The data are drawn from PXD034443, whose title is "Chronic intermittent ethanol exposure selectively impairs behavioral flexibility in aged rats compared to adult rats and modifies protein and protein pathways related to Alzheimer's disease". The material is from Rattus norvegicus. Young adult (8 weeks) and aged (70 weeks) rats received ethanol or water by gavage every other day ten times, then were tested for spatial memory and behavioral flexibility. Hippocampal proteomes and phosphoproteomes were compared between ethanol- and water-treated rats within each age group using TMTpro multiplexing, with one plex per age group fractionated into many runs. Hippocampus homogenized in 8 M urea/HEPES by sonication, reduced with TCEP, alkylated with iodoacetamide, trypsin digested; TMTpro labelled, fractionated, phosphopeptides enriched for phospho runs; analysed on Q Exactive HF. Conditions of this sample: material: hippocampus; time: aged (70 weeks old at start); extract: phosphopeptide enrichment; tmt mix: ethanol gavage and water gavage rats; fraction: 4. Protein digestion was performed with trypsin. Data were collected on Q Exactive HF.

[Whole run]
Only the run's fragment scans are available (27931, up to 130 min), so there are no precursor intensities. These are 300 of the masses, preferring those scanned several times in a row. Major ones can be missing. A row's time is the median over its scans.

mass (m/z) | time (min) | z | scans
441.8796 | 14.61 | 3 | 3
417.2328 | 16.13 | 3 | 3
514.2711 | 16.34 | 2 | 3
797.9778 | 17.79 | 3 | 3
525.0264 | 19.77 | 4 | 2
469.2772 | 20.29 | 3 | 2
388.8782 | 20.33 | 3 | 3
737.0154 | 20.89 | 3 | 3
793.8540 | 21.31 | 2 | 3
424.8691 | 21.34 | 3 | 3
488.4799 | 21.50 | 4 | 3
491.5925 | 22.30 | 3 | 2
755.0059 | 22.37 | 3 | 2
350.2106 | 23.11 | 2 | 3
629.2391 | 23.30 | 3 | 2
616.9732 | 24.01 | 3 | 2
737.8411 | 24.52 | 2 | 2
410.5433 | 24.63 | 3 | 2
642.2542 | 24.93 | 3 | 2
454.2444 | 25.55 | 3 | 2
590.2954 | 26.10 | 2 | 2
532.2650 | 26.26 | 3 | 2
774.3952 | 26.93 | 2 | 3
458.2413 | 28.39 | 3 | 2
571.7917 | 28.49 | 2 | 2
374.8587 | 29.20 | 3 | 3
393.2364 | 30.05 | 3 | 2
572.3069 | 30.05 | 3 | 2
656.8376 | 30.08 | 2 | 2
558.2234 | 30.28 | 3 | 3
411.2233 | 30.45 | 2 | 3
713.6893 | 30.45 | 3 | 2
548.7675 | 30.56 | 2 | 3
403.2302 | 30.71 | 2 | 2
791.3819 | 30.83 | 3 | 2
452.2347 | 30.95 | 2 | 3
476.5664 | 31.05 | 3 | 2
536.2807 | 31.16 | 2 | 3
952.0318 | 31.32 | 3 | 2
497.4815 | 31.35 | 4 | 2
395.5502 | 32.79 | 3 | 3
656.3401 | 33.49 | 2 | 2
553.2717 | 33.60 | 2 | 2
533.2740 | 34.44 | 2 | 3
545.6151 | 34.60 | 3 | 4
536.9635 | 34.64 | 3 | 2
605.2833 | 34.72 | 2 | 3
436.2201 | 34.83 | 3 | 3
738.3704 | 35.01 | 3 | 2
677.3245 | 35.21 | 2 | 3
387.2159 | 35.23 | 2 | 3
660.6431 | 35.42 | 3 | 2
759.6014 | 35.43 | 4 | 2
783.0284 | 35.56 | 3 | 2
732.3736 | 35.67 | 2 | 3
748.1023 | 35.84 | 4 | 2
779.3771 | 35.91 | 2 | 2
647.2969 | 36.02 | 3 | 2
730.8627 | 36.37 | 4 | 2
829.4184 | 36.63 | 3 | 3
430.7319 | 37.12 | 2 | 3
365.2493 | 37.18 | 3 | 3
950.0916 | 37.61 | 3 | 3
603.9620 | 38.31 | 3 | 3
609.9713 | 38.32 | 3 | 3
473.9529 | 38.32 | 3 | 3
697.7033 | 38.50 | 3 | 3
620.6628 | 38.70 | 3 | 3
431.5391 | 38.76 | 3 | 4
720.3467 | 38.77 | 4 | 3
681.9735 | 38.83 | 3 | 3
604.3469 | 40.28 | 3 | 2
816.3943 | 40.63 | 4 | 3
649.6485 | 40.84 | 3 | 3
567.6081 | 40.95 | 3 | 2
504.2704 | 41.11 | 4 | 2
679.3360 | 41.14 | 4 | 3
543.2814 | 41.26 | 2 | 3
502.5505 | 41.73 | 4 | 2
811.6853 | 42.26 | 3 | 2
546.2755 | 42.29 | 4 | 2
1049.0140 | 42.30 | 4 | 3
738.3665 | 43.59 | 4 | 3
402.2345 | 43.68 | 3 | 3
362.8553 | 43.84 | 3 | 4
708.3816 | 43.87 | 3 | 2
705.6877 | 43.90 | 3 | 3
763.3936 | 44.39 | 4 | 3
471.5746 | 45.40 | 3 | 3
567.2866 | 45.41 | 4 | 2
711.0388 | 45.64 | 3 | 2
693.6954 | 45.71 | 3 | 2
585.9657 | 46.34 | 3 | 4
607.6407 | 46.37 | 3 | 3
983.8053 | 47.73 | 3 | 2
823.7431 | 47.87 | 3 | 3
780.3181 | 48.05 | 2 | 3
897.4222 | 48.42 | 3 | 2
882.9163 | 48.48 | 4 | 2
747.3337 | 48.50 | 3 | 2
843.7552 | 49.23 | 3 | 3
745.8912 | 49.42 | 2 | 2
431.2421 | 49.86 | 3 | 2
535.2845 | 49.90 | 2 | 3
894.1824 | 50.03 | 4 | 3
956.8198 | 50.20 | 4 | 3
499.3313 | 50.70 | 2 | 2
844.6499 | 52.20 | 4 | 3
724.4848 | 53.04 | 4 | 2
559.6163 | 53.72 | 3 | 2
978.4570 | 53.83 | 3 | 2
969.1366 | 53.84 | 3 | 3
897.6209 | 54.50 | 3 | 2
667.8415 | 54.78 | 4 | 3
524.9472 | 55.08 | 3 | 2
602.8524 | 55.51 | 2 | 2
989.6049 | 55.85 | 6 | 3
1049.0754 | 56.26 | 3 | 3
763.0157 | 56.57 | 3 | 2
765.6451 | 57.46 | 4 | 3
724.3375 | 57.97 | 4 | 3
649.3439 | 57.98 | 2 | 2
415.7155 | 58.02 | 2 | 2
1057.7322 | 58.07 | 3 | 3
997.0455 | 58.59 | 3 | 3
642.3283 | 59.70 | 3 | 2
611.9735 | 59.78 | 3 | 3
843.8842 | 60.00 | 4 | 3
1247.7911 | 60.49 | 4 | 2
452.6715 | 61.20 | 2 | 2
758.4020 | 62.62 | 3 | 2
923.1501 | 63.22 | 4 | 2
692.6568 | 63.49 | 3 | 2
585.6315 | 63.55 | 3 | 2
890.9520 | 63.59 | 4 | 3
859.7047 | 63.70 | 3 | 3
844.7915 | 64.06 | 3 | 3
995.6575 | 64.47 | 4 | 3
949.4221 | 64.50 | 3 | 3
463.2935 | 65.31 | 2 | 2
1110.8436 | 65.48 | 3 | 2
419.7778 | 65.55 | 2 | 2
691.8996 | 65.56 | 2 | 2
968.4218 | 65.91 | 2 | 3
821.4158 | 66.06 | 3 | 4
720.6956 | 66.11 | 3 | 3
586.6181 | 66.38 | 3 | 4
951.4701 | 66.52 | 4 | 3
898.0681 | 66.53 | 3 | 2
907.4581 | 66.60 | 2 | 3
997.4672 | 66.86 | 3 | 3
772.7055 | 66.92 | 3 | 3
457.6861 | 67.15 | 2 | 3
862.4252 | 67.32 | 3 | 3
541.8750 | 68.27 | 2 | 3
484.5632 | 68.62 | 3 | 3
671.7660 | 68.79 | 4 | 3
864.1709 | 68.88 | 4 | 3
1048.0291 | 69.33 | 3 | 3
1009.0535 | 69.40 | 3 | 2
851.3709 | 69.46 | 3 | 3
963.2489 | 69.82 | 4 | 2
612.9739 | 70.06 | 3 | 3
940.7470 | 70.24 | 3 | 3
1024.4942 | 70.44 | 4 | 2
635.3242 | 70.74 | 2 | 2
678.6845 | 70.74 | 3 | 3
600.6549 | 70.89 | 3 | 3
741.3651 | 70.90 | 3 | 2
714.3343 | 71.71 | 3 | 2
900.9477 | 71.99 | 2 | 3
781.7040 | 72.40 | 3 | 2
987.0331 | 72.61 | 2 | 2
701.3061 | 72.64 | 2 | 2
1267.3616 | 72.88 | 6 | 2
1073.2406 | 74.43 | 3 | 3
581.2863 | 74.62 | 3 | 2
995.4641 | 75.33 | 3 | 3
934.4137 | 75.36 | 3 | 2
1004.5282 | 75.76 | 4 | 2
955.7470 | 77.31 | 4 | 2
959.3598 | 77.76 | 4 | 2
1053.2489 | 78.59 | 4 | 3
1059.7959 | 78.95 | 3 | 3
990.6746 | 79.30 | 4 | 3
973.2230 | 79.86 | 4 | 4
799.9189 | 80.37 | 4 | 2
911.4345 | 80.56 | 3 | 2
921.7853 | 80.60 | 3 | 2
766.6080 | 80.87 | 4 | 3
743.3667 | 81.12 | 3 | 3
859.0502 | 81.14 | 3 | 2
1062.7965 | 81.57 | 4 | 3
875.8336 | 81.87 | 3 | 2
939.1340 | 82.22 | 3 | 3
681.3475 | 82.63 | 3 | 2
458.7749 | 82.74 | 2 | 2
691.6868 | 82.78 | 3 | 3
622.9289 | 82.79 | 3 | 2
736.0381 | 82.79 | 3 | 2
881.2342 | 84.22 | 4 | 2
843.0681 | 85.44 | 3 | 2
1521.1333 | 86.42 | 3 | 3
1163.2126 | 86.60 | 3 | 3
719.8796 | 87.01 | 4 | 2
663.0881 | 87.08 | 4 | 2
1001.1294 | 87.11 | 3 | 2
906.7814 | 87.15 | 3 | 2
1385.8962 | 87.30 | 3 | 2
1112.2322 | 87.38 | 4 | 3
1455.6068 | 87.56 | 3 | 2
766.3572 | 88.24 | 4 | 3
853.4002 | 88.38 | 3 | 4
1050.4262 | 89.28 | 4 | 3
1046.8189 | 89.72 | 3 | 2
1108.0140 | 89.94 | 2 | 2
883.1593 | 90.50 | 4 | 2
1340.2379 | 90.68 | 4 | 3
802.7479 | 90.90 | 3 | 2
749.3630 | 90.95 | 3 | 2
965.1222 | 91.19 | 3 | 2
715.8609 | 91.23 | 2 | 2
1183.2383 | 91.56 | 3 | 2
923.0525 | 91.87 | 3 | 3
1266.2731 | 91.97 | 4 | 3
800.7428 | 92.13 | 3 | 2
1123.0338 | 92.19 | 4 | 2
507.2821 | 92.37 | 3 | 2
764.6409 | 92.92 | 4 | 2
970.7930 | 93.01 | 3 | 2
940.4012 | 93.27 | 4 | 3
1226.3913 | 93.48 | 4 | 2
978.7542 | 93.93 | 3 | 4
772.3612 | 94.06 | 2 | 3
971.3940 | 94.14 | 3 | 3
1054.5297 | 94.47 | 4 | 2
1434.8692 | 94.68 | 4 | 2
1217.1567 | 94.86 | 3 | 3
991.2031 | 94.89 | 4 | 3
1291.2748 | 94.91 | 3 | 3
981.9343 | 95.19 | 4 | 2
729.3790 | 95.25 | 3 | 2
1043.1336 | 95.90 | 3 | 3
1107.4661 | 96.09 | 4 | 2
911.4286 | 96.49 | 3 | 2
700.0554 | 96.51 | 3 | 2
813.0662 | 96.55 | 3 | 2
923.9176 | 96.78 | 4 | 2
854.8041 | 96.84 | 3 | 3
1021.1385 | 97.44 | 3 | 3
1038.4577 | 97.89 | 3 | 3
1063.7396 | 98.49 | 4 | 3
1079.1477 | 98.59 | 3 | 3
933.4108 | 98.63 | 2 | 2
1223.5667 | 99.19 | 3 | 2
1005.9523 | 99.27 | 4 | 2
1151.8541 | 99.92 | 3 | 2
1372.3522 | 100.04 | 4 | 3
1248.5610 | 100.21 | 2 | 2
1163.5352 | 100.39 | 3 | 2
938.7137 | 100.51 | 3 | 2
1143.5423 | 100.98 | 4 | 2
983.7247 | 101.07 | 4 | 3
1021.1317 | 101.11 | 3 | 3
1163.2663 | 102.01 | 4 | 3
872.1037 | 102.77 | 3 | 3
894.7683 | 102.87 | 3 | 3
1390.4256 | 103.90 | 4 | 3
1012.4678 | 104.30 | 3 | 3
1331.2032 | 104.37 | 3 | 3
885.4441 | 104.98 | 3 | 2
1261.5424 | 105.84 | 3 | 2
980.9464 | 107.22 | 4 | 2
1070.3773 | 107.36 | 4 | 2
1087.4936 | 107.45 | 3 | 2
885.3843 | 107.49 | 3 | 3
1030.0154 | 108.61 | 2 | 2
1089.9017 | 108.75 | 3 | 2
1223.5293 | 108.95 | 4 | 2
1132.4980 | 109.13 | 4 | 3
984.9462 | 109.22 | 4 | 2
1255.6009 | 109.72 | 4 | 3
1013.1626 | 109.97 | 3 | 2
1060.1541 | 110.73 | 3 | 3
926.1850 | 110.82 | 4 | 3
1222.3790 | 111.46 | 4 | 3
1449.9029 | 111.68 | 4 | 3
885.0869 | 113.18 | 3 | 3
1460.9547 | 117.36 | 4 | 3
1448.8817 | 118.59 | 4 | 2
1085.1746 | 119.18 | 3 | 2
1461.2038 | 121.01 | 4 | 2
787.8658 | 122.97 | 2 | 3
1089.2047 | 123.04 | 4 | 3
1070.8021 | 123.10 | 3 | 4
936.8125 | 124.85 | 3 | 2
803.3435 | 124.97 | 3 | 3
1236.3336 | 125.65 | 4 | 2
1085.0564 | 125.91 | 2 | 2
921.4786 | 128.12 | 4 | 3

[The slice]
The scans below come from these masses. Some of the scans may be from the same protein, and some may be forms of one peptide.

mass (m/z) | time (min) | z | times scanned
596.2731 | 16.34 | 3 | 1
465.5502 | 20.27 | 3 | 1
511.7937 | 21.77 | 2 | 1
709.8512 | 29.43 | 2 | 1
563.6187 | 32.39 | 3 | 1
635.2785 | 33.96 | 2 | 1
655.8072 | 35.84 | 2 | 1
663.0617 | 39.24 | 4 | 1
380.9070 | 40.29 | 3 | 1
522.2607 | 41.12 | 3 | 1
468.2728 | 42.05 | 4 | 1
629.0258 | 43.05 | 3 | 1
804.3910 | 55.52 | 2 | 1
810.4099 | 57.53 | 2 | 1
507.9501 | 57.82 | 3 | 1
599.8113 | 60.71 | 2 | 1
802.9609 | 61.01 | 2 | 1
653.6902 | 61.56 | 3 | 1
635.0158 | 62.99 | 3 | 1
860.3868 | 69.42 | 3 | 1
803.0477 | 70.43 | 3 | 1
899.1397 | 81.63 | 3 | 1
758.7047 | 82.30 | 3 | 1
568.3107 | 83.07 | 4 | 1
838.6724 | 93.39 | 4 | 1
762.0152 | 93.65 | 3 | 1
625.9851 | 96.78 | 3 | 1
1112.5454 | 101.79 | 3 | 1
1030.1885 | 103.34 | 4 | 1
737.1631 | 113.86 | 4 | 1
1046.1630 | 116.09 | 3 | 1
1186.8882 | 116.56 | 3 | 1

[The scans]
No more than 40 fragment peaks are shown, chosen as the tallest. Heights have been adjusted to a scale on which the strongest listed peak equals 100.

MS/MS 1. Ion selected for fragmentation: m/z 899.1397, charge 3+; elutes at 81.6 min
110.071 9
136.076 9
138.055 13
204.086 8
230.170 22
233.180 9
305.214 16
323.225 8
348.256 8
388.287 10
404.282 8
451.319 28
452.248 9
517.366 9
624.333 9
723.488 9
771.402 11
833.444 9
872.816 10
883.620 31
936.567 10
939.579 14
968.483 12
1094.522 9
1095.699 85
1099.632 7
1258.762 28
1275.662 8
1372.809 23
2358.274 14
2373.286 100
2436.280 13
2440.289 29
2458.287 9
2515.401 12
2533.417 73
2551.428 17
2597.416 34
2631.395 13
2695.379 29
Identified fragments: 451.319 y_1; 883.620 y_2; 1095.699 y_4; 1258.762 y_5; 1372.809 y_6; 452.248 b_1; 624.333 b_3; 771.402 b_4; 968.483 b_7-H3PO4; 2695.379 parent; 136.076 imm Y; 305.214 cleaved tag
Best match: (tmtpro)-M(ox)ATFGS(ph)AGSINYPDK(tmtpro)K(tmtpro) - fair; else (tmtpro)-M(ox)ATFGSAGS(ph)INYPDK(tmtpro)K(tmtpro) - speculative
The doubt is over which residue is modified.
Protein: SLIT-ROBO Rho GTPase activating protein 3 (Srgap3, A0A8I6GHT9)

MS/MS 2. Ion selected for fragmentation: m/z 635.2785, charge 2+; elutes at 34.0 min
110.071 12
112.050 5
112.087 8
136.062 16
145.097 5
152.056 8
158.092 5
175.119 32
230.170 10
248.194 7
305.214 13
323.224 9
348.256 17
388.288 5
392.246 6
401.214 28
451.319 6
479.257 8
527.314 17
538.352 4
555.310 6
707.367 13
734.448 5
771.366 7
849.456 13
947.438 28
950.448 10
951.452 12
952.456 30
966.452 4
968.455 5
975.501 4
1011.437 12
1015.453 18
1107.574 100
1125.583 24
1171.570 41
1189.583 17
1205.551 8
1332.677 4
Identified fragments: 175.119 y_1; 401.214 y_3; 392.246 b_1; 555.310 b_2; 158.092 y_1-NH3; 771.366 b_4-H3PO4; 527.314 a_2; 112.087 imm R-NH3; 305.214 cleaved tag
Best match: (tmtpro)-SYM(ox)S(ph)PER - tentative
Protein: Dual specificity mitogen-activated protein kinase kinase 1 (Map2k1, Q01986) (or a close relative), if the peptide is right

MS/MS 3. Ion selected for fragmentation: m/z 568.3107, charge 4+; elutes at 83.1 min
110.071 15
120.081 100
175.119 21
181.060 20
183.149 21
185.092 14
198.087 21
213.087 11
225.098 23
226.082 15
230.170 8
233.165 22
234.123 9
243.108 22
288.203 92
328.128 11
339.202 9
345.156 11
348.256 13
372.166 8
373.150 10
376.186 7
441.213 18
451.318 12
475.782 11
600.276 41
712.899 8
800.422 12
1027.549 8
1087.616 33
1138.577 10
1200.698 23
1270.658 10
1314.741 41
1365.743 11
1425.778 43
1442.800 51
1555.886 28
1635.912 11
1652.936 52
Identified fragments: 175.119 y_1; 288.203 y_2; 475.782 y_5++; 1087.616 y_6; 1200.698 y_7; 1314.741 y_8; 1442.800 y_9; 1555.886 y_10; 1652.936 y_11; 243.108 b_2; 1425.778 y_9-NH3; 712.899 y_9-H2O++; 1635.912 y_11-NH3; 225.098 b_2-H2O; 226.082 b_2-NH3; 372.166 b_3-H2O; 373.150 b_3-NH3; 600.276 b_5-H2O; 185.092 int. DP-CO; 213.087 int. DP; 339.202 int. PLQ; 376.186 int. FID; 800.422 int. HDK(tmtpro)D; 110.071 imm H; 120.081 imm F
Best match: QNFIDPLQNLHDK(tmtpro)DLR - firm
Protein: Endophilin-A1 (Sh3gl2, O35179)

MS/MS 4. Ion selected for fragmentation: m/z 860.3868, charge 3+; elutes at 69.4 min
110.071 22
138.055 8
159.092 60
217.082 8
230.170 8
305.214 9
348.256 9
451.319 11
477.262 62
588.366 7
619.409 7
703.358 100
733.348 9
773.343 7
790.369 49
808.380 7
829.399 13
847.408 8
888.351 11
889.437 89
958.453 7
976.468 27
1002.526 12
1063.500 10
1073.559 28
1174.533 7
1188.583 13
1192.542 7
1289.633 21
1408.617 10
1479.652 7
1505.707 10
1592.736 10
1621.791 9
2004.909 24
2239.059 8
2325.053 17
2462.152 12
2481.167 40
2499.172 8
Identified fragments: 888.351 y_7; 477.262 b_2; 703.358 b_4; 889.437 b_5; 976.468 b_6; 1063.500 b_7; 1192.542 b_8; 1408.617 b_10; 1479.652 b_11; 1592.736 b_12; 733.348 y_6-H3PO4; 790.369 y_7-H3PO4; 1002.526 y_9-H3PO4; 1073.559 y_10-H3PO4; 1188.583 y_11-H3PO4; 1289.633 y_12-H3PO4; 1505.707 y_14-H3PO4; 2004.909 y_18-H3PO4; 958.453 b_6-H2O; 1174.533 b_8-H2O; 2239.059 b_18-H2O; 217.082 int. SE; 110.071 imm H; 159.092 imm W; 305.214 cleaved tag
Best match: (tmtpro)-GDPEWSSETDALVGHRQSHS(ph) - tentative; else (tmtpro)-GDPEWSSETDALVGHRQS(ph)HS - tentative
The doubt is over which residue is modified.
Protein: RCG48101, isoform CRA_b (Tmem179b, A6HZT7)

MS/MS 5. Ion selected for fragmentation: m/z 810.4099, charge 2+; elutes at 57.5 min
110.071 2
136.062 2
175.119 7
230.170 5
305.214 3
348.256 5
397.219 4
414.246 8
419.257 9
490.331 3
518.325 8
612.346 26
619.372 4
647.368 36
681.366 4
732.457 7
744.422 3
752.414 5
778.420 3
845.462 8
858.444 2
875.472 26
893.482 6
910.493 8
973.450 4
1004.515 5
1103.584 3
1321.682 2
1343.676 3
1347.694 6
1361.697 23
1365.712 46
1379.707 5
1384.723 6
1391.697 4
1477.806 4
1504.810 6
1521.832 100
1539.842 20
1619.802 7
Identified fragments: 175.119 y_1; 414.246 y_4; 612.346 y_6; 973.450 y_9; 419.257 b_1; 518.325 b_2; 647.368 b_3; 744.422 b_4; 397.219 y_4-NH3; 681.366 y_7-H3PO4; 778.420 y_8-H3PO4; 875.472 y_9-H3PO4; 1004.515 y_10-H3PO4; 1103.584 y_11-H3PO4; 910.493 b_6-H3PO4; 490.331 a_2; 619.372 a_3; 1619.802 parent; 305.214 cleaved tag
Best match: (tmtpro)-NVEPPS(ph)PTPAAR - firm
Protein: Adenylate cyclase type 6 (Adcy6, Q03343)

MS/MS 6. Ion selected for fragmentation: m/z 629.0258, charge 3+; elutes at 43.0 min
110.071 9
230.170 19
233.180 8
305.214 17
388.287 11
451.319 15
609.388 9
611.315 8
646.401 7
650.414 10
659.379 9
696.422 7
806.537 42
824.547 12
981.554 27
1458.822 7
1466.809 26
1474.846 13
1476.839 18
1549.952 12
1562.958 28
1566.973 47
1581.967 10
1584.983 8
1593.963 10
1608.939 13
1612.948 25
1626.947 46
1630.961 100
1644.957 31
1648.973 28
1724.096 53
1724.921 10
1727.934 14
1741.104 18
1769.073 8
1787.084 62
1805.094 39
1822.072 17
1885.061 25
Identified fragments: 451.319 y_1; 609.388 y_3; 696.422 y_4; 981.554 y_7; 806.537 b_2-H3PO4; 1885.061 parent; 305.214 cleaved tag
Best match: (tmtpro)-K(tmtpro)S(ph)PTSSSAK(tmtpro) - tentative; else (tmtpro)-K(tmtpro)SPTS(ph)SSAK(tmtpro) - speculative; else (tmtpro)-K(tmtpro)SPT(ph)SSSAK(tmtpro) - speculative
The doubt is over which residue is modified.
Protein: Surfeit 6 (Surf6, Q5BJZ4)

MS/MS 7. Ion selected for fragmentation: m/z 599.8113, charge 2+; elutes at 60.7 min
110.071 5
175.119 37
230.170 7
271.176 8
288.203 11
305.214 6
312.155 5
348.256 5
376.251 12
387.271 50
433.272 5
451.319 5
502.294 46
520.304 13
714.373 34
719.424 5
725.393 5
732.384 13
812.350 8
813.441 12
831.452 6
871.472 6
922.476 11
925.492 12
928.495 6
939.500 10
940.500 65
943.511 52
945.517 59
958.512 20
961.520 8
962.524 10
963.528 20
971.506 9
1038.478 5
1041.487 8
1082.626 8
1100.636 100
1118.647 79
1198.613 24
Identified fragments: 175.119 y_1; 288.203 y_2; 387.271 y_3; 502.294 y_4; 376.251 b_1; 433.272 b_2; 812.350 b_5; 271.176 y_2-NH3; 725.393 y_7-H3PO4; 714.373 b_5-H3PO4; 813.441 b_6-H3PO4; 348.256 a_1; 1198.613 parent; 312.155 int. PDV; 305.214 cleaved tag
Best match: (tmtpro)-AGS(ph)PDVLR - firm
Protein: Zinc finger protein 740 (Znf740, A0A8I5ZWP1)

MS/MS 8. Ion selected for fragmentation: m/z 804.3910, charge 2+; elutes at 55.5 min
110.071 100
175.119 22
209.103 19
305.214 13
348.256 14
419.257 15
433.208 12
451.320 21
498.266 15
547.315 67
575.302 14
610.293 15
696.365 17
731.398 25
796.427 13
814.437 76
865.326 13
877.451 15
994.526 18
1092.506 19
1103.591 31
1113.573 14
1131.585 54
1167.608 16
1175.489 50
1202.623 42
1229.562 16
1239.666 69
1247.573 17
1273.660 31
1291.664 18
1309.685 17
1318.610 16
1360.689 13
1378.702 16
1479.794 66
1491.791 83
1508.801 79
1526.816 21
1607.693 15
Identified fragments: 498.266 y_5; 696.365 y_7; 419.257 b_1; 547.315 b_2; 731.398 b_4; 1247.573 b_8; 1318.610 b_9; 814.437 b_5-H3PO4; 1092.506 b_7-H2O; 1229.562 b_8-H2O; 575.302 b_8-H3PO4++; 1291.664 b_10-H3PO4; 1378.702 b_11-H3PO4; 110.071 imm H; 305.214 cleaved tag
Best match: (tmtpro)-NQPST(ph)PTHAASI - good
Protein: Dual specificity mitogen-activated protein kinase kinase 1 (Map2k1, Q01986)

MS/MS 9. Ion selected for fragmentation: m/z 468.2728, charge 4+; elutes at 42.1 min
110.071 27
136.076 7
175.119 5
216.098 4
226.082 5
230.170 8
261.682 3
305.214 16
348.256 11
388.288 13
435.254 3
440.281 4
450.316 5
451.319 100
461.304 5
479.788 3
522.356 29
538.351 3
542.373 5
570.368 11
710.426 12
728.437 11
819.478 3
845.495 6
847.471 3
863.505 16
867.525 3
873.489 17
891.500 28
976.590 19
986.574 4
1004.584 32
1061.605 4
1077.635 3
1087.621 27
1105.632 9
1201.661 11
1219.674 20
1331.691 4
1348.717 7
Identified fragments: 451.319 y_1; 522.356 y_2; 261.682 y_2++; 570.368 b_2; 728.437 b_4; 891.500 b_5; 1004.584 b_6; 1105.632 b_7; 1219.674 b_8; 1348.717 b_9; 710.426 b_4-H2O; 873.489 b_5-H2O; 986.574 b_6-H2O; 1087.621 b_7-H2O; 1201.661 b_8-H2O; 1331.691 b_9-NH3; 542.373 a_2; 863.505 a_5; 976.590 a_6; 1077.635 a_7; 216.098 int. TN; 110.071 imm H; 136.076 imm Y; 305.214 cleaved tag
Best match: HK(tmtpro)GTYLTNEAK(tmtpro) - firm
Protein: Cell adhesion molecule 2 (Cadm2, Q1WIM2)

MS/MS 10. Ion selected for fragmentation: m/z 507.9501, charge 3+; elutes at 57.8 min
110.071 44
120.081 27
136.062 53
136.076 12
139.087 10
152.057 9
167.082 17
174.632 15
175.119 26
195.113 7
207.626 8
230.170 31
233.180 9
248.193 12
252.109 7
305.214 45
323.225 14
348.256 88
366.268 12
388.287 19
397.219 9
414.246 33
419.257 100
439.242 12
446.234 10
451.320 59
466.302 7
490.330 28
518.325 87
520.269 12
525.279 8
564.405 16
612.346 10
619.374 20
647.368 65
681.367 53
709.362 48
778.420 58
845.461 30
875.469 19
Against scan 5, the neutral mass is about 97.98 Da lighter. Shared peaks include that scan's b_1, b_2, b_3, y_1, y_4 and y_6. Moved by the same mass: that scan's y_9 to 875.469.
Identified fragments: 175.119 y_1; 414.246 y_4; 207.626 y_4++; 612.346 y_6; 681.367 y_7; 778.420 y_8; 875.469 y_9; 419.257 b_1; 518.325 b_2; 647.368 b_3; 397.219 y_4-NH3; 490.330 a_2; 619.374 a_3; 139.087 int. PS(-h2o)-CO; 167.082 int. PS(-h2o); 195.113 int. PP; 305.214 cleaved tag
Best match: (tmtpro)-NVEPPS(-h2o)PTPAAR - good
Protein: Adenylate cyclase type 6 (Adcy6, Q03343)

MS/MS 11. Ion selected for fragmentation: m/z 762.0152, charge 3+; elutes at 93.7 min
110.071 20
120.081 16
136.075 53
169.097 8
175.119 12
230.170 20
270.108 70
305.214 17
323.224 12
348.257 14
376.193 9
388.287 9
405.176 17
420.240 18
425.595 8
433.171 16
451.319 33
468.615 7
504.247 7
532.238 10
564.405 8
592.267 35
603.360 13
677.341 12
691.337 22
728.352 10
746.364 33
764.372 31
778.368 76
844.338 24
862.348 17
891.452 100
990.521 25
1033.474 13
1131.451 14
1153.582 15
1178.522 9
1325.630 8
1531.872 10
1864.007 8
Identified fragments: 175.119 y_1; 376.193 y_3; 592.267 y_5; 691.337 y_6; 778.368 y_7; 891.452 y_8; 990.521 y_9; 1153.582 y_10; 1325.630 y_12; 420.240 b_1; 862.348 b_5; 1131.451 b_8; 677.341 b_4-H3PO4; 764.372 b_5-H3PO4; 844.338 b_5-H2O; 1033.474 b_8-H3PO4; 270.108 int. PGD; 433.171 int. PGDY; 532.238 int. PGDYV; 136.075 imm Y; 305.214 cleaved tag
Best match: (tmtpro)-DSS(ph)TSPGDYVLSVSENSR - tentative; else (tmtpro)-DS(ph)STSPGDYVLSVSENSR - speculative; else (tmtpro)-DSSTS(ph)PGDYVLSVSENSR - speculative
The doubt is over which residue is modified.
Protein: Adapter molecule crk (Crk, Q63768)

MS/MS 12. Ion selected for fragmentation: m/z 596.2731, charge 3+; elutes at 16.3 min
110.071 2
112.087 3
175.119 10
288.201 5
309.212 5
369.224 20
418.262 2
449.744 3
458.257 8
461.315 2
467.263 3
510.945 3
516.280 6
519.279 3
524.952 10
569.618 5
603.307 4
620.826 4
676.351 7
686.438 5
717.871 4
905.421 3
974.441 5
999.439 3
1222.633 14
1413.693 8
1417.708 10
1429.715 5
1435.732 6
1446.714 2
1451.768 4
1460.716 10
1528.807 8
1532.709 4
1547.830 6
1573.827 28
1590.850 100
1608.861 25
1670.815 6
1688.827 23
Identified fragments: 175.119 y_1; 369.224 y_3; 461.315 b_1; 309.212 b_2++; 676.351 y_6-H3PO4; 905.421 y_9-H3PO4; 686.438 b_3-H3PO4; 458.257 b_6-H3PO4++; 110.071 imm H; 112.087 imm R-NH3
Best match: (tmtpro)-RRS(ph)GGDTHS(ph)PPR - good; else (tmtpro)-RRS(ph)GGDT(ph)HSPPR - speculative
The doubt is over which residue is modified.
Protein: SLIT-ROBO Rho GTPase activating protein 3 (Srgap3, A0A8I6GHT9)

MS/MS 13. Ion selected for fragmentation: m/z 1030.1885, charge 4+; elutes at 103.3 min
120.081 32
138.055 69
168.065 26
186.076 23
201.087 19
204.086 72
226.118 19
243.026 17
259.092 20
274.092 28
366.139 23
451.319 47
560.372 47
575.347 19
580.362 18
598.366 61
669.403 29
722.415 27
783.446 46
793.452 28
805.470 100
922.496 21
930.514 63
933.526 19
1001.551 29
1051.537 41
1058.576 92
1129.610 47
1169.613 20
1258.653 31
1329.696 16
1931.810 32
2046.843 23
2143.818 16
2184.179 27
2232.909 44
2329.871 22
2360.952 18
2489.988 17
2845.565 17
Identified fragments: no ion series assigned
Best match: no reliable match

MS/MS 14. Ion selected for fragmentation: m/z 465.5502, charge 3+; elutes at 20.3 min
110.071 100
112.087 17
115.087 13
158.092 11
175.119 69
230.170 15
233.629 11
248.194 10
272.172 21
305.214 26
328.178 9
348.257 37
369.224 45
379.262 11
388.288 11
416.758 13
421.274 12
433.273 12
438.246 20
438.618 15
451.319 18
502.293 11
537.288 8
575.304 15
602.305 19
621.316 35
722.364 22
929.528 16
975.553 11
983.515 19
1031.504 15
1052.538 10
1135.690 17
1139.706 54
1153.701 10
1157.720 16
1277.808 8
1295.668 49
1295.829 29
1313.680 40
Identified fragments: 175.119 y_1; 272.172 y_2; 369.224 y_3; 621.316 b_4; 722.364 b_5; 158.092 y_1-NH3; 438.246 y_4-H3PO4; 575.304 y_5-H3PO4; 421.274 a_2; 110.071 imm H; 112.087 imm R-NH3; 305.214 cleaved tag
Best match: (tmtpro)-SGGDTHS(ph)PPR - firm
Protein: SLIT-ROBO Rho GTPase activating protein 3 (Srgap3, A0A8I6GHT9)

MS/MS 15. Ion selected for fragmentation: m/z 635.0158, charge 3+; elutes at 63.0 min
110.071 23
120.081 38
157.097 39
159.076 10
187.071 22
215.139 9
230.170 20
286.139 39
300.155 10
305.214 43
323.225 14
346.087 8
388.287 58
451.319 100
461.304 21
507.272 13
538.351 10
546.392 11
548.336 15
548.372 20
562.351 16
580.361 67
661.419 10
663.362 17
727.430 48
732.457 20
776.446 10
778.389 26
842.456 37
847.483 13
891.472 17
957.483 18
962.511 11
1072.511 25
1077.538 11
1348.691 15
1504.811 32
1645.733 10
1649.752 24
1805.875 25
Identified fragments: 451.319 y_1; 580.361 y_2; 727.430 y_3; 842.456 y_4; 957.483 y_5; 1072.511 y_6; 1504.811 y_7; 157.097 b_2; 286.139 b_3; 562.351 y_2-H2O; 159.076 int. GE-CO; 187.071 int. GE; 300.155 int. GEL; 346.087 int. DDD; 546.392 int. LK(tmtpro); 548.336 int. K(tmtpro)D; 661.419 int. LK(tmtpro)D; 663.362 int. K(tmtpro)DD; 732.457 int. GELK(tmtpro); 776.446 int. LK(tmtpro)DD; 778.389 int. K(tmtpro)DDD; 120.081 imm F; 305.214 cleaved tag
Best match: VGELK(tmtpro)DDDFEK(tmtpro) - firm
Protein: Dual specificity mitogen-activated protein kinase kinase 1 (Map2k1, Q01986)

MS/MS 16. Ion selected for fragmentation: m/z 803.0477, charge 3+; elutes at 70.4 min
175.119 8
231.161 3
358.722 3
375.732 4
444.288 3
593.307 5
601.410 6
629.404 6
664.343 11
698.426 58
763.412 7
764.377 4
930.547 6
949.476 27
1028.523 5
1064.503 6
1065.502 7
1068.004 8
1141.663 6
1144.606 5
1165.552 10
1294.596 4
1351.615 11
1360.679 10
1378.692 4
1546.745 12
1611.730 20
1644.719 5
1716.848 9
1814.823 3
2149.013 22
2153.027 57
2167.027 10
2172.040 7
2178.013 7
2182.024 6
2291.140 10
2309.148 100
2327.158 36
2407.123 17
Identified fragments: 175.119 y_1; 593.307 y_5; 664.343 y_6; 763.412 y_7; 949.476 y_9; 1064.503 y_10; 1165.552 y_11; 1294.596 y_12; 1351.615 y_13; 1611.730 y_15; 231.161 b_1++; 629.404 b_3; 1644.719 b_12; 1814.823 b_14; 698.426 b_4-H3PO4; 1144.606 b_8-H3PO4; 1360.679 b_10-H3PO4; 1546.745 b_12-H3PO4; 1716.848 b_14-H3PO4; 601.410 a_3; 2407.123 parent; 1065.502 y_10 iso1
Best match: (tmtpro)-RPAS(ph)PYGETDGEVAMVTSR - firm
Protein: Transcription factor SOX-5 (Sox5, F1M8W4)

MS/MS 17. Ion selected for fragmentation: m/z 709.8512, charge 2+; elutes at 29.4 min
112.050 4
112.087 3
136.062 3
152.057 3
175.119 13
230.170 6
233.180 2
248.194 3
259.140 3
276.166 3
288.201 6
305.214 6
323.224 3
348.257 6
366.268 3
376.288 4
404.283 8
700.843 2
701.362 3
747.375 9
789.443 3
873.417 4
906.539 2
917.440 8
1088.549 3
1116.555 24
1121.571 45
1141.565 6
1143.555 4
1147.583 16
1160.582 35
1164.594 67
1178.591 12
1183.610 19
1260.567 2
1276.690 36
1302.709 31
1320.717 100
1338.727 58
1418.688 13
Identified fragments: 175.119 y_1; 276.166 y_2; 747.375 y_6; 404.283 b_1; 259.140 y_2-NH3; 917.440 y_8-H3PO4; 789.443 b_5-H3PO4; 376.288 a_1; 700.843 parent-H2O++; 1418.688 parent; 112.087 imm R-NH3; 305.214 cleaved tag
Best match: (tmtpro)-VTS(ph)SQQQTR - fair; else (tmtpro)-VT(ph)SSQQQTR - speculative
The doubt is over which residue is modified.
Protein: Paxillin (Pxn, Q66H76)

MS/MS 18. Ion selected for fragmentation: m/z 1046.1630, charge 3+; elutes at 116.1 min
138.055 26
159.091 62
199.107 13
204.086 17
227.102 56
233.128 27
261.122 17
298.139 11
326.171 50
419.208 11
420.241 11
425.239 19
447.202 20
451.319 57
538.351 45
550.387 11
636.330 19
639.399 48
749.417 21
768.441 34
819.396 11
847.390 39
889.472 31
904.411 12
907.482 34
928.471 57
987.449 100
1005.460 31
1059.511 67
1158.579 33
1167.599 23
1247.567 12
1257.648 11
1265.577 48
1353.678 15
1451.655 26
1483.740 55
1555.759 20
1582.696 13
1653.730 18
Identified fragments: 451.319 y_1; 538.351 y_2; 639.399 y_3; 768.441 y_4; 928.471 y_5; 1059.511 y_6; 1158.579 y_7; 1257.648 y_8; 1483.740 y_10; 420.241 b_1; 847.390 b_4; 904.411 b_5; 1005.460 b_6; 1265.577 b_8; 1451.655 b_9; 1582.696 b_10; 1653.730 b_11; 636.330 b_3-H3PO4; 749.417 b_4-H3PO4; 907.482 b_6-H3PO4; 987.449 b_6-H2O; 1167.599 b_8-H3PO4; 1247.567 b_8-H2O; 1353.678 b_9-H3PO4; 1555.759 b_11-H3PO4; 819.396 a_4; 199.107 int. TP; 227.102 int. PE; 233.128 int. PY-CO; 261.122 int. PY; 298.139 int. APE; 326.171 int. PEV; 425.239 int. PEVV; 447.202 int. PYW; 159.091 imm W
Best match: (tmtpro)-DS(ph)FIGTPYWMAPEVVMC(cam)ETSK(tmtpro) - firm
Protein: STE20-like serine/threonine-protein kinase (Slk, O08815)

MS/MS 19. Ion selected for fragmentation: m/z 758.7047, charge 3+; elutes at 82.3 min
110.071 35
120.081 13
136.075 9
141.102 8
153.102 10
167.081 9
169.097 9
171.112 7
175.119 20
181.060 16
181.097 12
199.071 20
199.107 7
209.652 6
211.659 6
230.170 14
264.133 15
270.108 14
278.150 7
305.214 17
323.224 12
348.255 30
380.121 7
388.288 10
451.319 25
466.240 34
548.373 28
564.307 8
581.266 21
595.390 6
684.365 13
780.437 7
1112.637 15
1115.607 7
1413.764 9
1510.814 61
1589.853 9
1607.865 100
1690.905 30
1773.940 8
Identified fragments: 175.119 y_1; 466.240 y_4; 581.266 y_5; 1112.637 y_7; 1413.764 y_10; 1510.814 y_11; 1607.865 y_12; 1589.853 y_12-H2O; 1690.905 y_13-H2O; 199.071 b_2-H3PO4; 270.108 b_3-H3PO4; 141.102 int. AP-CO; 169.097 int. AP; 171.112 int. PT-CO; 181.097 int. PT-H2O; 199.107 int. PT; 120.081 imm F; 305.214 cleaved tag
Best match: (ac)-SS(ph)APTTPPSVDK(tmtpro)VDGFSR - tentative; else (ac)-S(ph)SAPTTPPSVDK(tmtpro)VDGFSR - speculative; else (ac)-SSAPTT(ph)PPSVDK(tmtpro)VDGFSR - speculative
The doubt is over which residue is modified.
Protein: Serine/threonine-protein phosphatase 2A 56 kDa regulatory subunit (Ppp2r5e, A0ABK0LBC2)

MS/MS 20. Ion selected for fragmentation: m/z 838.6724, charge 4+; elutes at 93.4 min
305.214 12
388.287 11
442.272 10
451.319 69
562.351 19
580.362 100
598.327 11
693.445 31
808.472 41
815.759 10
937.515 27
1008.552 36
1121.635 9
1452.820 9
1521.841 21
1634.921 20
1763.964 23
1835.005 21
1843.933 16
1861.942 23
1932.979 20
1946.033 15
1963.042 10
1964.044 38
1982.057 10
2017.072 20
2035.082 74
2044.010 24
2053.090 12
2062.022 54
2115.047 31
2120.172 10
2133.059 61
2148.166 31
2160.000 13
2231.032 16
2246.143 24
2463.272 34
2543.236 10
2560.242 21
Identified fragments: 451.319 y_1; 580.362 y_2; 693.445 y_3; 808.472 y_4; 937.515 y_5; 1008.552 y_6; 1121.635 y_7; 442.272 b_1; 2160.000 b_13; 2231.032 b_14; 562.351 y_2-H2O; 598.327 b_3-H3PO4; 1452.820 b_8-H3PO4; 1861.942 b_11-H3PO4; 1932.979 b_12-H3PO4; 2062.022 b_13-H3PO4; 2133.059 b_14-H3PO4; 2246.143 b_15-H3PO4; 305.214 cleaved tag
Best match: (tmtpro)-HSS(ph)LGDHK(tmtpro)S(ph)LEAEALAEDIEK(tmtpro) - tentative; else (tmtpro)-HS(ph)SLGDHK(tmtpro)S(ph)LEAEALAEDIEK(tmtpro) - tentative
The doubt is over which residue is modified.
Protein: SLIT-ROBO Rho GTPase activating protein 3 (Srgap3, A0A8I6GHT9)

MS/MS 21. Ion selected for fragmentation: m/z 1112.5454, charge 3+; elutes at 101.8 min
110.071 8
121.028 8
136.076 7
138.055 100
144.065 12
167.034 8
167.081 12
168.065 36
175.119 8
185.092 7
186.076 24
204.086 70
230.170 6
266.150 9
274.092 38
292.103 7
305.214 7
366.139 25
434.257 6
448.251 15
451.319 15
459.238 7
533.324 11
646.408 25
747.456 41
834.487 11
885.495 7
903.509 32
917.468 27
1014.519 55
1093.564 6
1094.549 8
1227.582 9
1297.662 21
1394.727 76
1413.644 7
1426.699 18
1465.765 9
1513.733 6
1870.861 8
Identified fragments: 175.119 y_1; 448.251 y_4; 917.468 y_9; 459.238 y_9++; 1014.519 y_10; 1297.662 y_13; 1394.727 y_14; 1465.765 y_15; 434.257 b_1; 533.324 b_2; 646.408 b_3; 747.456 b_4; 834.487 b_5; 1227.582 b_8; 1413.644 b_10; 1870.861 b_14; 1093.564 y_11-H2O; 1094.549 y_11-NH3; 903.509 b_6-H3PO4; 167.081 int. PS-H2O; 185.092 int. PS; 305.214 cleaved tag
Best match: (tmtpro)-EVLTSS(ph)PEGEESQLAPSVPPPGTVDSVSR - good
Protein: Probable G-protein coupled receptor 176 (Gpr176, Q64017)

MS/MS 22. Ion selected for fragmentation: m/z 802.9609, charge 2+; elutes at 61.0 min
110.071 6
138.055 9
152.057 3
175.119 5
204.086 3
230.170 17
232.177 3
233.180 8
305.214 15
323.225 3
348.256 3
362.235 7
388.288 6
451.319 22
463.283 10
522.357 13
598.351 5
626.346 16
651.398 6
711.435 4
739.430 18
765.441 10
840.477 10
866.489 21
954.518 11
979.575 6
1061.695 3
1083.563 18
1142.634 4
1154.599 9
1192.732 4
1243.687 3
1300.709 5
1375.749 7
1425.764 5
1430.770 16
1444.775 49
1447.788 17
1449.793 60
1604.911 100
Compared with scan 9, the neutral mass is about 265.15 Da lighter. The peaks in common include scan 9's y_1 and y_2. Moved by the same mass: scan 9's b_4 to 463.283 (b_2 here), b_5 to 626.346 (b_3 here), b_6 to 739.430 (b_4 here), b_7 to 840.477 (b_5 here), b_8 to 954.518 (b_6 here).
Identified fragments: 451.319 y_1; 522.357 y_2; 651.398 y_3; 765.441 y_4; 866.489 y_5; 979.575 y_6; 1142.634 y_7; 1243.687 y_8; 362.235 b_1; 463.283 b_2; 626.346 b_3; 739.430 b_4; 840.477 b_5; 954.518 b_6; 1083.563 b_7; 1154.599 b_8; 598.351 a_3; 711.435 a_4; 1604.911 parent; 305.214 cleaved tag
Best match: (tmtpro)-GTYLTNEAK(tmtpro) - firm
Protein: Cell adhesion molecule 2 (Cadm2, Q1WIM2)

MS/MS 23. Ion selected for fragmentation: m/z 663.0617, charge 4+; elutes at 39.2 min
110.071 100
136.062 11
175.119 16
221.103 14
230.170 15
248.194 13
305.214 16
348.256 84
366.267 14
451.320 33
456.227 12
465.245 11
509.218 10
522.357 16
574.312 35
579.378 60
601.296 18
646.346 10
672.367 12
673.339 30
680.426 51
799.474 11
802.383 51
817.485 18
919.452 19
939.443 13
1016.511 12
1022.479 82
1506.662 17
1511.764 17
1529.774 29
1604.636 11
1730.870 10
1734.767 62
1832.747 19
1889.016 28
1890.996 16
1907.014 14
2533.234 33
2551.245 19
Identified fragments: 451.320 y_1; 522.357 y_2; 579.378 y_3; 680.426 y_4; 817.485 y_5; 1529.774 y_11; 465.245 b_1; 673.339 b_3; 802.383 b_4; 939.443 b_5; 1604.636 b_10; 1832.747 b_12; 799.474 y_5-H2O; 1511.764 y_11-H2O; 1022.479 b_6-H3PO4; 1506.662 b_10-H3PO4; 1734.767 b_12-H3PO4; 574.312 a_2; 110.071 imm H; 305.214 cleaved tag
Best match: (tmtpro)-C(cam)HAEHT(ph)PEEEIDHTGAK(tmtpro) - firm
Protein: Heat shock 70 kDa protein 4L (Hspa4l, F7F2F3)

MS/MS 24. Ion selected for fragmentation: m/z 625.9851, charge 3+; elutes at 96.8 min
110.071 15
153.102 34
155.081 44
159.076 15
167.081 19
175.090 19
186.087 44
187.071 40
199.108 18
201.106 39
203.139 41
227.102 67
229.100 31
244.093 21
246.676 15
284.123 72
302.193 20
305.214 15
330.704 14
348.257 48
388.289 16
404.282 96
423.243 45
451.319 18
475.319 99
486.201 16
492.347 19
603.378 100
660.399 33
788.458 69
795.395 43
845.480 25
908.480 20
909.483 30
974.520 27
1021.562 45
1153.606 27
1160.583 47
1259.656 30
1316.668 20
Identified fragments: 203.139 y_2; 404.282 b_1; 475.319 b_2; 603.378 b_3; 660.399 b_4; 788.458 b_5; 845.480 b_6; 974.520 b_7; 1160.583 b_9; 1259.656 b_10; 1316.668 b_11; 155.081 int. GP; 159.076 int. GE-CO; 186.087 int. QG; 187.071 int. GE; 199.108 int. PE-CO; 227.102 int. PE; 244.093 int. GEG; 284.123 int. GPE; 305.214 cleaved tag
Best match: (tmtpro)-VAQGQGEGEVGPEMAL - firm
Protein: NADH dehydrogenase [ubiquinone] 1 beta subcomplex subunit 7 (Ndufb7, D3ZLT1)

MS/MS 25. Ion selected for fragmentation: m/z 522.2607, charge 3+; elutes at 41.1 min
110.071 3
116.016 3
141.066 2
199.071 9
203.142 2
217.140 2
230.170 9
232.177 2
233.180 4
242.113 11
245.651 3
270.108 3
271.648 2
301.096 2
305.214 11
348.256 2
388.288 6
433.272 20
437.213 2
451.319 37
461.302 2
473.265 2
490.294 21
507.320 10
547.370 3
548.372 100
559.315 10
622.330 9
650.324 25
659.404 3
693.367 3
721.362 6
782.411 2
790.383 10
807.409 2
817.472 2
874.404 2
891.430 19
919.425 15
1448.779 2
Identified fragments: 451.319 y_1; 548.372 y_2; 433.272 b_1; 490.294 b_2; 650.324 b_3; 721.362 b_4; 659.404 y_3-H2O; 817.472 y_5-H3PO4; 473.265 b_2-NH3; 790.383 b_5-H3PO4; 919.425 b_6-H3PO4; 622.330 a_3; 693.367 a_4; 305.214 cleaved tag
Best match: (tmtpro)-QGC(cam)AS(ph)EPK(tmtpro) - firm
Protein: Human immunodeficiency virus type I enhancer-binding protein 2 homolog (Hivep2, Q00900)

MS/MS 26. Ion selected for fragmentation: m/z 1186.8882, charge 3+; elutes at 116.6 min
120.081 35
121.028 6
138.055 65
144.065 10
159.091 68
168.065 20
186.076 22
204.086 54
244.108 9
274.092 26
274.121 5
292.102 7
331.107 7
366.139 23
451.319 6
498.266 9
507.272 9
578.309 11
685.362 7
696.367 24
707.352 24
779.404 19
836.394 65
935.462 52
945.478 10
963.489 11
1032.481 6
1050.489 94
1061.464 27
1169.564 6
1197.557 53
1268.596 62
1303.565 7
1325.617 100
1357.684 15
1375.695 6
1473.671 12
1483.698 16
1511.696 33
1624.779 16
Identified fragments: 498.266 y_5; 696.367 y_7; 1061.464 y_10; 1303.565 y_12; 1473.671 y_14; 507.272 b_2; 578.309 b_3; 707.352 b_4; 836.394 b_5; 935.462 b_6; 1050.489 b_7; 1197.557 b_8; 1268.596 b_9; 1325.617 b_10; 1511.696 b_11; 1624.779 b_12; 779.404 y_8-H3PO4; 963.489 y_10-H3PO4; 1375.695 y_14-H3PO4; 1032.481 b_7-H2O; 1169.564 a_8; 1483.698 a_11; 244.108 int. GW; 274.121 int. LC(cam); 120.081 imm F; 159.091 imm W
Best match: (tmtpro)-SDAEEVDFAGWLC(cam)STIGLNQPST(ph)PTHAASI - good
Protein: Dual specificity mitogen-activated protein kinase kinase 1 (Map2k1, Q01986)

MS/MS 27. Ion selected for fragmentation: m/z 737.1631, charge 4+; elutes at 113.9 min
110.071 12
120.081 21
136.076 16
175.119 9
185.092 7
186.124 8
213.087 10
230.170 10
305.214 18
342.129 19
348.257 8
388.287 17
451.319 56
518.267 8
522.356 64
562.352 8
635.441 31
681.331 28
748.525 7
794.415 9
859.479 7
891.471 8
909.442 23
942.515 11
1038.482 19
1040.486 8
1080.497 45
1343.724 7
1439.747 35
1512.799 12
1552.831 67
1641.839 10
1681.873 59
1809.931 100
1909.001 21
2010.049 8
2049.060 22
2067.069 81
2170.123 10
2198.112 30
Identified fragments: 451.319 y_1; 522.356 y_2; 635.441 y_3; 748.525 y_4; 1439.747 b_9; 1552.831 b_10; 1681.873 b_11; 1809.931 b_12; 1909.001 b_13; 2010.049 b_14; 2067.069 b_15; 2198.112 b_16; 2049.060 b_15-H2O; 2170.123 a_16; 120.081 imm F; 136.076 imm Y; 305.214 cleaved tag
Best match: (tmtpro)-YLEEERPFAIEQVTGMLLAK(tmtpro) - firm
Protein: Heat shock 70 kDa protein 4L (Hspa4l, F7F2F3)

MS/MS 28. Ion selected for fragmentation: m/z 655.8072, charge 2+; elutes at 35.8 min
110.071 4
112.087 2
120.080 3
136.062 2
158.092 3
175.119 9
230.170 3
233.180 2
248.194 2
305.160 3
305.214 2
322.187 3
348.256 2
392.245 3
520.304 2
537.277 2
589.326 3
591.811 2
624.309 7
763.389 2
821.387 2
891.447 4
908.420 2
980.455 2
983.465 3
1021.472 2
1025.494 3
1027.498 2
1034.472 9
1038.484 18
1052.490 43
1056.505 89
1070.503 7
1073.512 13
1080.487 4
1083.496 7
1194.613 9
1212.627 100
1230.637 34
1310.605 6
Identified fragments: 175.119 y_1; 322.187 y_2; 537.277 y_4; 624.309 y_5; 392.245 b_1; 520.304 b_2; 158.092 y_1-NH3; 305.160 y_2-NH3; 821.387 y_7-H3PO4; 589.326 b_3-H3PO4; 763.389 b_5-H3PO4; 891.447 b_6-H3PO4; 1310.605 parent; 112.087 imm R-NH3; 120.080 imm F; 305.214 cleaved tag
Best match: (tmtpro)-SQS(ph)SSQFR - good
Protein: Serine/threonine-protein phosphatase 2A 56 kDa regulatory subunit (Ppp2r5e, A0ABK0LBC2)

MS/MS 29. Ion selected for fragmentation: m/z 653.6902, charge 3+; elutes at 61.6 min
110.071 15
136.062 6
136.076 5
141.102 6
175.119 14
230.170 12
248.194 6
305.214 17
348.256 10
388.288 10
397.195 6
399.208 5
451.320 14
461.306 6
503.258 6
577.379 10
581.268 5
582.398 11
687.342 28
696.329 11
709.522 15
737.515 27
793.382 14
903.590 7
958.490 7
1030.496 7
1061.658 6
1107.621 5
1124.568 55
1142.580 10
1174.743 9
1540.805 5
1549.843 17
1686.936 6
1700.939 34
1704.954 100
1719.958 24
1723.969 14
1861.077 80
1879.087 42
Identified fragments: 175.119 y_1; 503.258 y_5; 687.342 y_7; 958.490 y_10; 737.515 b_1; 1124.568 y_12-H3PO4; 903.590 b_3-H3PO4; 1061.658 b_5-H3PO4; 1174.743 b_6-H3PO4; 709.522 a_1; 305.214 cleaved tag
Best match: (tmtpro)-K(tmtpro)PS(ph)ASLPSPSGSR - fair; else (tmtpro)-K(tmtpro)PSAS(ph)LPSPSGSR - speculative
The doubt is over which residue is modified.
Protein: Echinoderm microtubule-associated protein-like 1 (Eml1, Q4V8C3)

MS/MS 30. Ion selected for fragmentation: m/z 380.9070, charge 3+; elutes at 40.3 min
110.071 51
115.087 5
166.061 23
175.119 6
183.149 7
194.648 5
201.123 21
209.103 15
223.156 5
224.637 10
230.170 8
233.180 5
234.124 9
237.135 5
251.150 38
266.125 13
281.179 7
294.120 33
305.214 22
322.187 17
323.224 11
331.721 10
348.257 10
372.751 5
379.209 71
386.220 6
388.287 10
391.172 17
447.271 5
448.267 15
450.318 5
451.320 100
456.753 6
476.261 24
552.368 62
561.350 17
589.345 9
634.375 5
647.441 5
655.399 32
Identified fragments: 451.320 y_1; 552.368 y_2; 251.150 b_2; 322.187 b_3; 379.209 b_4; 476.261 b_5; 589.345 b_6; 647.441 y_3-H2O; 372.751 y_4-H2O++; 223.156 a_2; 448.267 a_5; 561.350 a_6; 209.103 int. HA; 266.125 int. HAG; 110.071 imm H; 305.214 cleaved tag
Best match: IHAGPITK(tmtpro) - firm
Protein: 26S proteasome regulatory subunit 10B (Psmc6, A6KDZ6)

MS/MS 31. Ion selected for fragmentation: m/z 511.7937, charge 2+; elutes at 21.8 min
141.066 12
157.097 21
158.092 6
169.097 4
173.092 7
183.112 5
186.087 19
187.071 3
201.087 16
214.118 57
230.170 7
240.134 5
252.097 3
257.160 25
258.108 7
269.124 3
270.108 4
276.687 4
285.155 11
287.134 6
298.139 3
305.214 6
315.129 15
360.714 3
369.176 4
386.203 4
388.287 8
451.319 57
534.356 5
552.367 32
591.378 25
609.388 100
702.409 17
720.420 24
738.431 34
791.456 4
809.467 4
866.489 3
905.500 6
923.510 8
Identified fragments: 451.319 y_1; 552.367 y_2; 609.388 y_3; 738.431 y_4; 809.467 y_5; 866.489 y_6; 923.510 y_7; 157.097 b_2; 214.118 b_3; 285.155 b_4; 534.356 y_2-H2O; 591.378 y_3-H2O; 720.420 y_4-H2O; 360.714 y_4-H2O++; 791.456 y_5-H2O; 905.500 y_7-H2O; 257.160 a_4; 173.092 int. AE-CO; 186.087 int. GGA; 187.071 int. EG; 201.087 int. AE; 258.108 int. GAE; 315.129 int. GGAE; 305.214 cleaved tag
Best match: VGGAEGTK(tmtpro) - firm
Protein: Endophilin-A1 (Sh3gl2, O35179) (or a close relative)

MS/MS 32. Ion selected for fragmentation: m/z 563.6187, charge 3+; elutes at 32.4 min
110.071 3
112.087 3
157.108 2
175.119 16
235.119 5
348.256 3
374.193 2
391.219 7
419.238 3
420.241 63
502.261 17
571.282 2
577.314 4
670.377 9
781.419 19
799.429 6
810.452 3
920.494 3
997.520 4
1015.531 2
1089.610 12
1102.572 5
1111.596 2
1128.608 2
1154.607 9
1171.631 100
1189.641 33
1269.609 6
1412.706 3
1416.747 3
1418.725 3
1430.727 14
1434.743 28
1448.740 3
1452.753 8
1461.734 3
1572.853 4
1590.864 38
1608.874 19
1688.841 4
Identified fragments: 175.119 y_1; 502.261 y_4; 1269.609 y_10; 420.241 b_1; 810.452 b_4; 157.108 y_1-H2O; 571.282 y_5-H3PO4; 781.419 y_7-H3PO4; 1171.631 y_10-H3PO4; 1089.610 b_7-H3PO4; 1416.747 b_10-H3PO4; 1688.841 parent; 235.119 int. PH; 391.219 int. PHR; 110.071 imm H; 112.087 imm R-NH3
Best match: (tmtpro)-DPHRPLS(ph)PTER - firm
Protein: Zinc finger protein 483 (Zfp483, A6KDV6)

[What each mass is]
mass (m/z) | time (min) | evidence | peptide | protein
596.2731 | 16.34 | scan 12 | (tmtpro)-RRS(ph)GGDTHS(ph)PPR (site uncertain) | Srgap3
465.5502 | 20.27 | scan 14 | (tmtpro)-SGGDTHS(ph)PPR | Srgap3
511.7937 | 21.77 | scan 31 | VGGAEGTK(tmtpro) | Sh3gl2 (or a close relative)
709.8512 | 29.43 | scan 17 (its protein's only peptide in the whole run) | (tmtpro)-VTS(ph)SQQQTR (site uncertain) | Pxn (rests on one peptide)
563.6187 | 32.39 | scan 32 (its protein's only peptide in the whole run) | (tmtpro)-DPHRPLS(ph)PTER | Zfp483 (rests on one peptide)
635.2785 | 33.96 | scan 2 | (tmtpro)-SYM(ox)S(ph)PER (uncertain) | Map2k1 (or a close relative), if the peptide is right
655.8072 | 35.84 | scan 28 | (tmtpro)-SQS(ph)SSQFR | Ppp2r5e
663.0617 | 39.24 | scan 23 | (tmtpro)-C(cam)HAEHT(ph)PEEEIDHTGAK(tmtpro) | Hspa4l
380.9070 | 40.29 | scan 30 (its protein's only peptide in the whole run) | IHAGPITK(tmtpro) | Psmc6 (rests on one peptide)
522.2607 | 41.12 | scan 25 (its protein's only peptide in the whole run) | (tmtpro)-QGC(cam)AS(ph)EPK(tmtpro) | Hivep2 (rests on one peptide)
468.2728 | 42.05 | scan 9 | HK(tmtpro)GTYLTNEAK(tmtpro) | Cadm2
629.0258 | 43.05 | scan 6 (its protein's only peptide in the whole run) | (tmtpro)-K(tmtpro)S(ph)PTSSSAK(tmtpro) (site uncertain) | Surf6 (rests on one peptide)
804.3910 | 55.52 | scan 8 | (tmtpro)-NQPST(ph)PTHAASI | Map2k1
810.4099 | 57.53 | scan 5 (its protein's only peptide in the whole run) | (tmtpro)-NVEPPS(ph)PTPAAR | Adcy6 (rests on one peptide)
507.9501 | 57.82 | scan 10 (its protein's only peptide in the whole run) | (tmtpro)-NVEPPS(-h2o)PTPAAR | Adcy6 (rests on one peptide)
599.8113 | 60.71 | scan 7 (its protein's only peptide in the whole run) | (tmtpro)-AGS(ph)PDVLR | Znf740 (rests on one peptide)
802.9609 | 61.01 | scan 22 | (tmtpro)-GTYLTNEAK(tmtpro) | Cadm2
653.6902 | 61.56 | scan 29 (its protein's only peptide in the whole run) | (tmtpro)-K(tmtpro)PS(ph)ASLPSPSGSR (site uncertain) | Eml1 (rests on one peptide)
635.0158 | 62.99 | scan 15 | VGELK(tmtpro)DDDFEK(tmtpro) | Map2k1
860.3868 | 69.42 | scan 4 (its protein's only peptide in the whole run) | (tmtpro)-GDPEWSSETDALVGHRQSHS(ph) (site uncertain) | Tmem179b (rests on one peptide)
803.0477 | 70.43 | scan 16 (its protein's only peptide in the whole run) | (tmtpro)-RPAS(ph)PYGETDGEVAMVTSR | Sox5 (rests on one peptide)
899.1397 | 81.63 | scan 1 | (tmtpro)-M(ox)ATFGS(ph)AGSINYPDK(tmtpro)K(tmtpro) (site uncertain) | Srgap3
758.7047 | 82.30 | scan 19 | (ac)-SS(ph)APTTPPSVDK(tmtpro)VDGFSR (site uncertain) | Ppp2r5e
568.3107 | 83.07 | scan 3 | QNFIDPLQNLHDK(tmtpro)DLR | Sh3gl2
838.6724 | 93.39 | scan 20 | (tmtpro)-HSS(ph)LGDHK(tmtpro)S(ph)LEAEALAEDIEK(tmtpro) (site uncertain) | Srgap3
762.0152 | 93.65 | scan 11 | (tmtpro)-DSS(ph)TSPGDYVLSVSENSR (site uncertain) | Crk
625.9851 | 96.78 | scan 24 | (tmtpro)-VAQGQGEGEVGPEMAL | Ndufb7
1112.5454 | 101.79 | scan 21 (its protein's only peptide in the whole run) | (tmtpro)-EVLTSS(ph)PEGEESQLAPSVPPPGTVDSVSR | Gpr176 (rests on one peptide)
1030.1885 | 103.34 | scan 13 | unknown | -
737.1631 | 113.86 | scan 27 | (tmtpro)-YLEEERPFAIEQVTGMLLAK(tmtpro) | Hspa4l
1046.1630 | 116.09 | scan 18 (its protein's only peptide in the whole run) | (tmtpro)-DS(ph)FIGTPYWMAPEVVMC(cam)ETSK(tmtpro) | Slk (rests on one peptide)
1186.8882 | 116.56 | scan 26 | (tmtpro)-SDAEEVDFAGWLC(cam)STIGLNQPST(ph)PTHAASI | Map2k1

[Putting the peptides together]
- Scans 1, 12, 14 and 20: 4 peptides of SLIT-ROBO Rho GTPase activating protein 3 (Srgap3, A0A8I6GHT9). These scans cover residues 871-882, 919-934 and 951-971 of its 1104 residues.
- Scans 3 and 31: 2 peptides of Endophilin-A1 (Sh3gl2, O35179). These scans cover residues 21-28 and 137-152 of its 352 residues. 1 of the peptides could also come from a close relative.
- Scans 8, 15 and 26: 3 peptides of Dual specificity mitogen-activated protein kinase kinase 1 (Map2k1, Q01986). These scans cover residues 60-70 and 364-393 of its 393 residues. Scan 2 may belong here too.
- Scans 9 and 22: 2 peptides of Cell adhesion molecule 2 (Cadm2, Q1WIM2). These scans cover residues 395-405 of its 435 residues.
- Scans 19 and 28: 2 peptides of Serine/threonine-protein phosphatase 2A 56 kDa regulatory subunit (Ppp2r5e, A0ABK0LBC2). These scans cover residues 2-19 and 30-37 of its 496 residues.
- Scans 23 and 27: 2 peptides of Heat shock 70 kDa protein 4L (Hspa4l, F7F2F3). These scans cover residues 284-303 and 719-735 of its 1017 residues.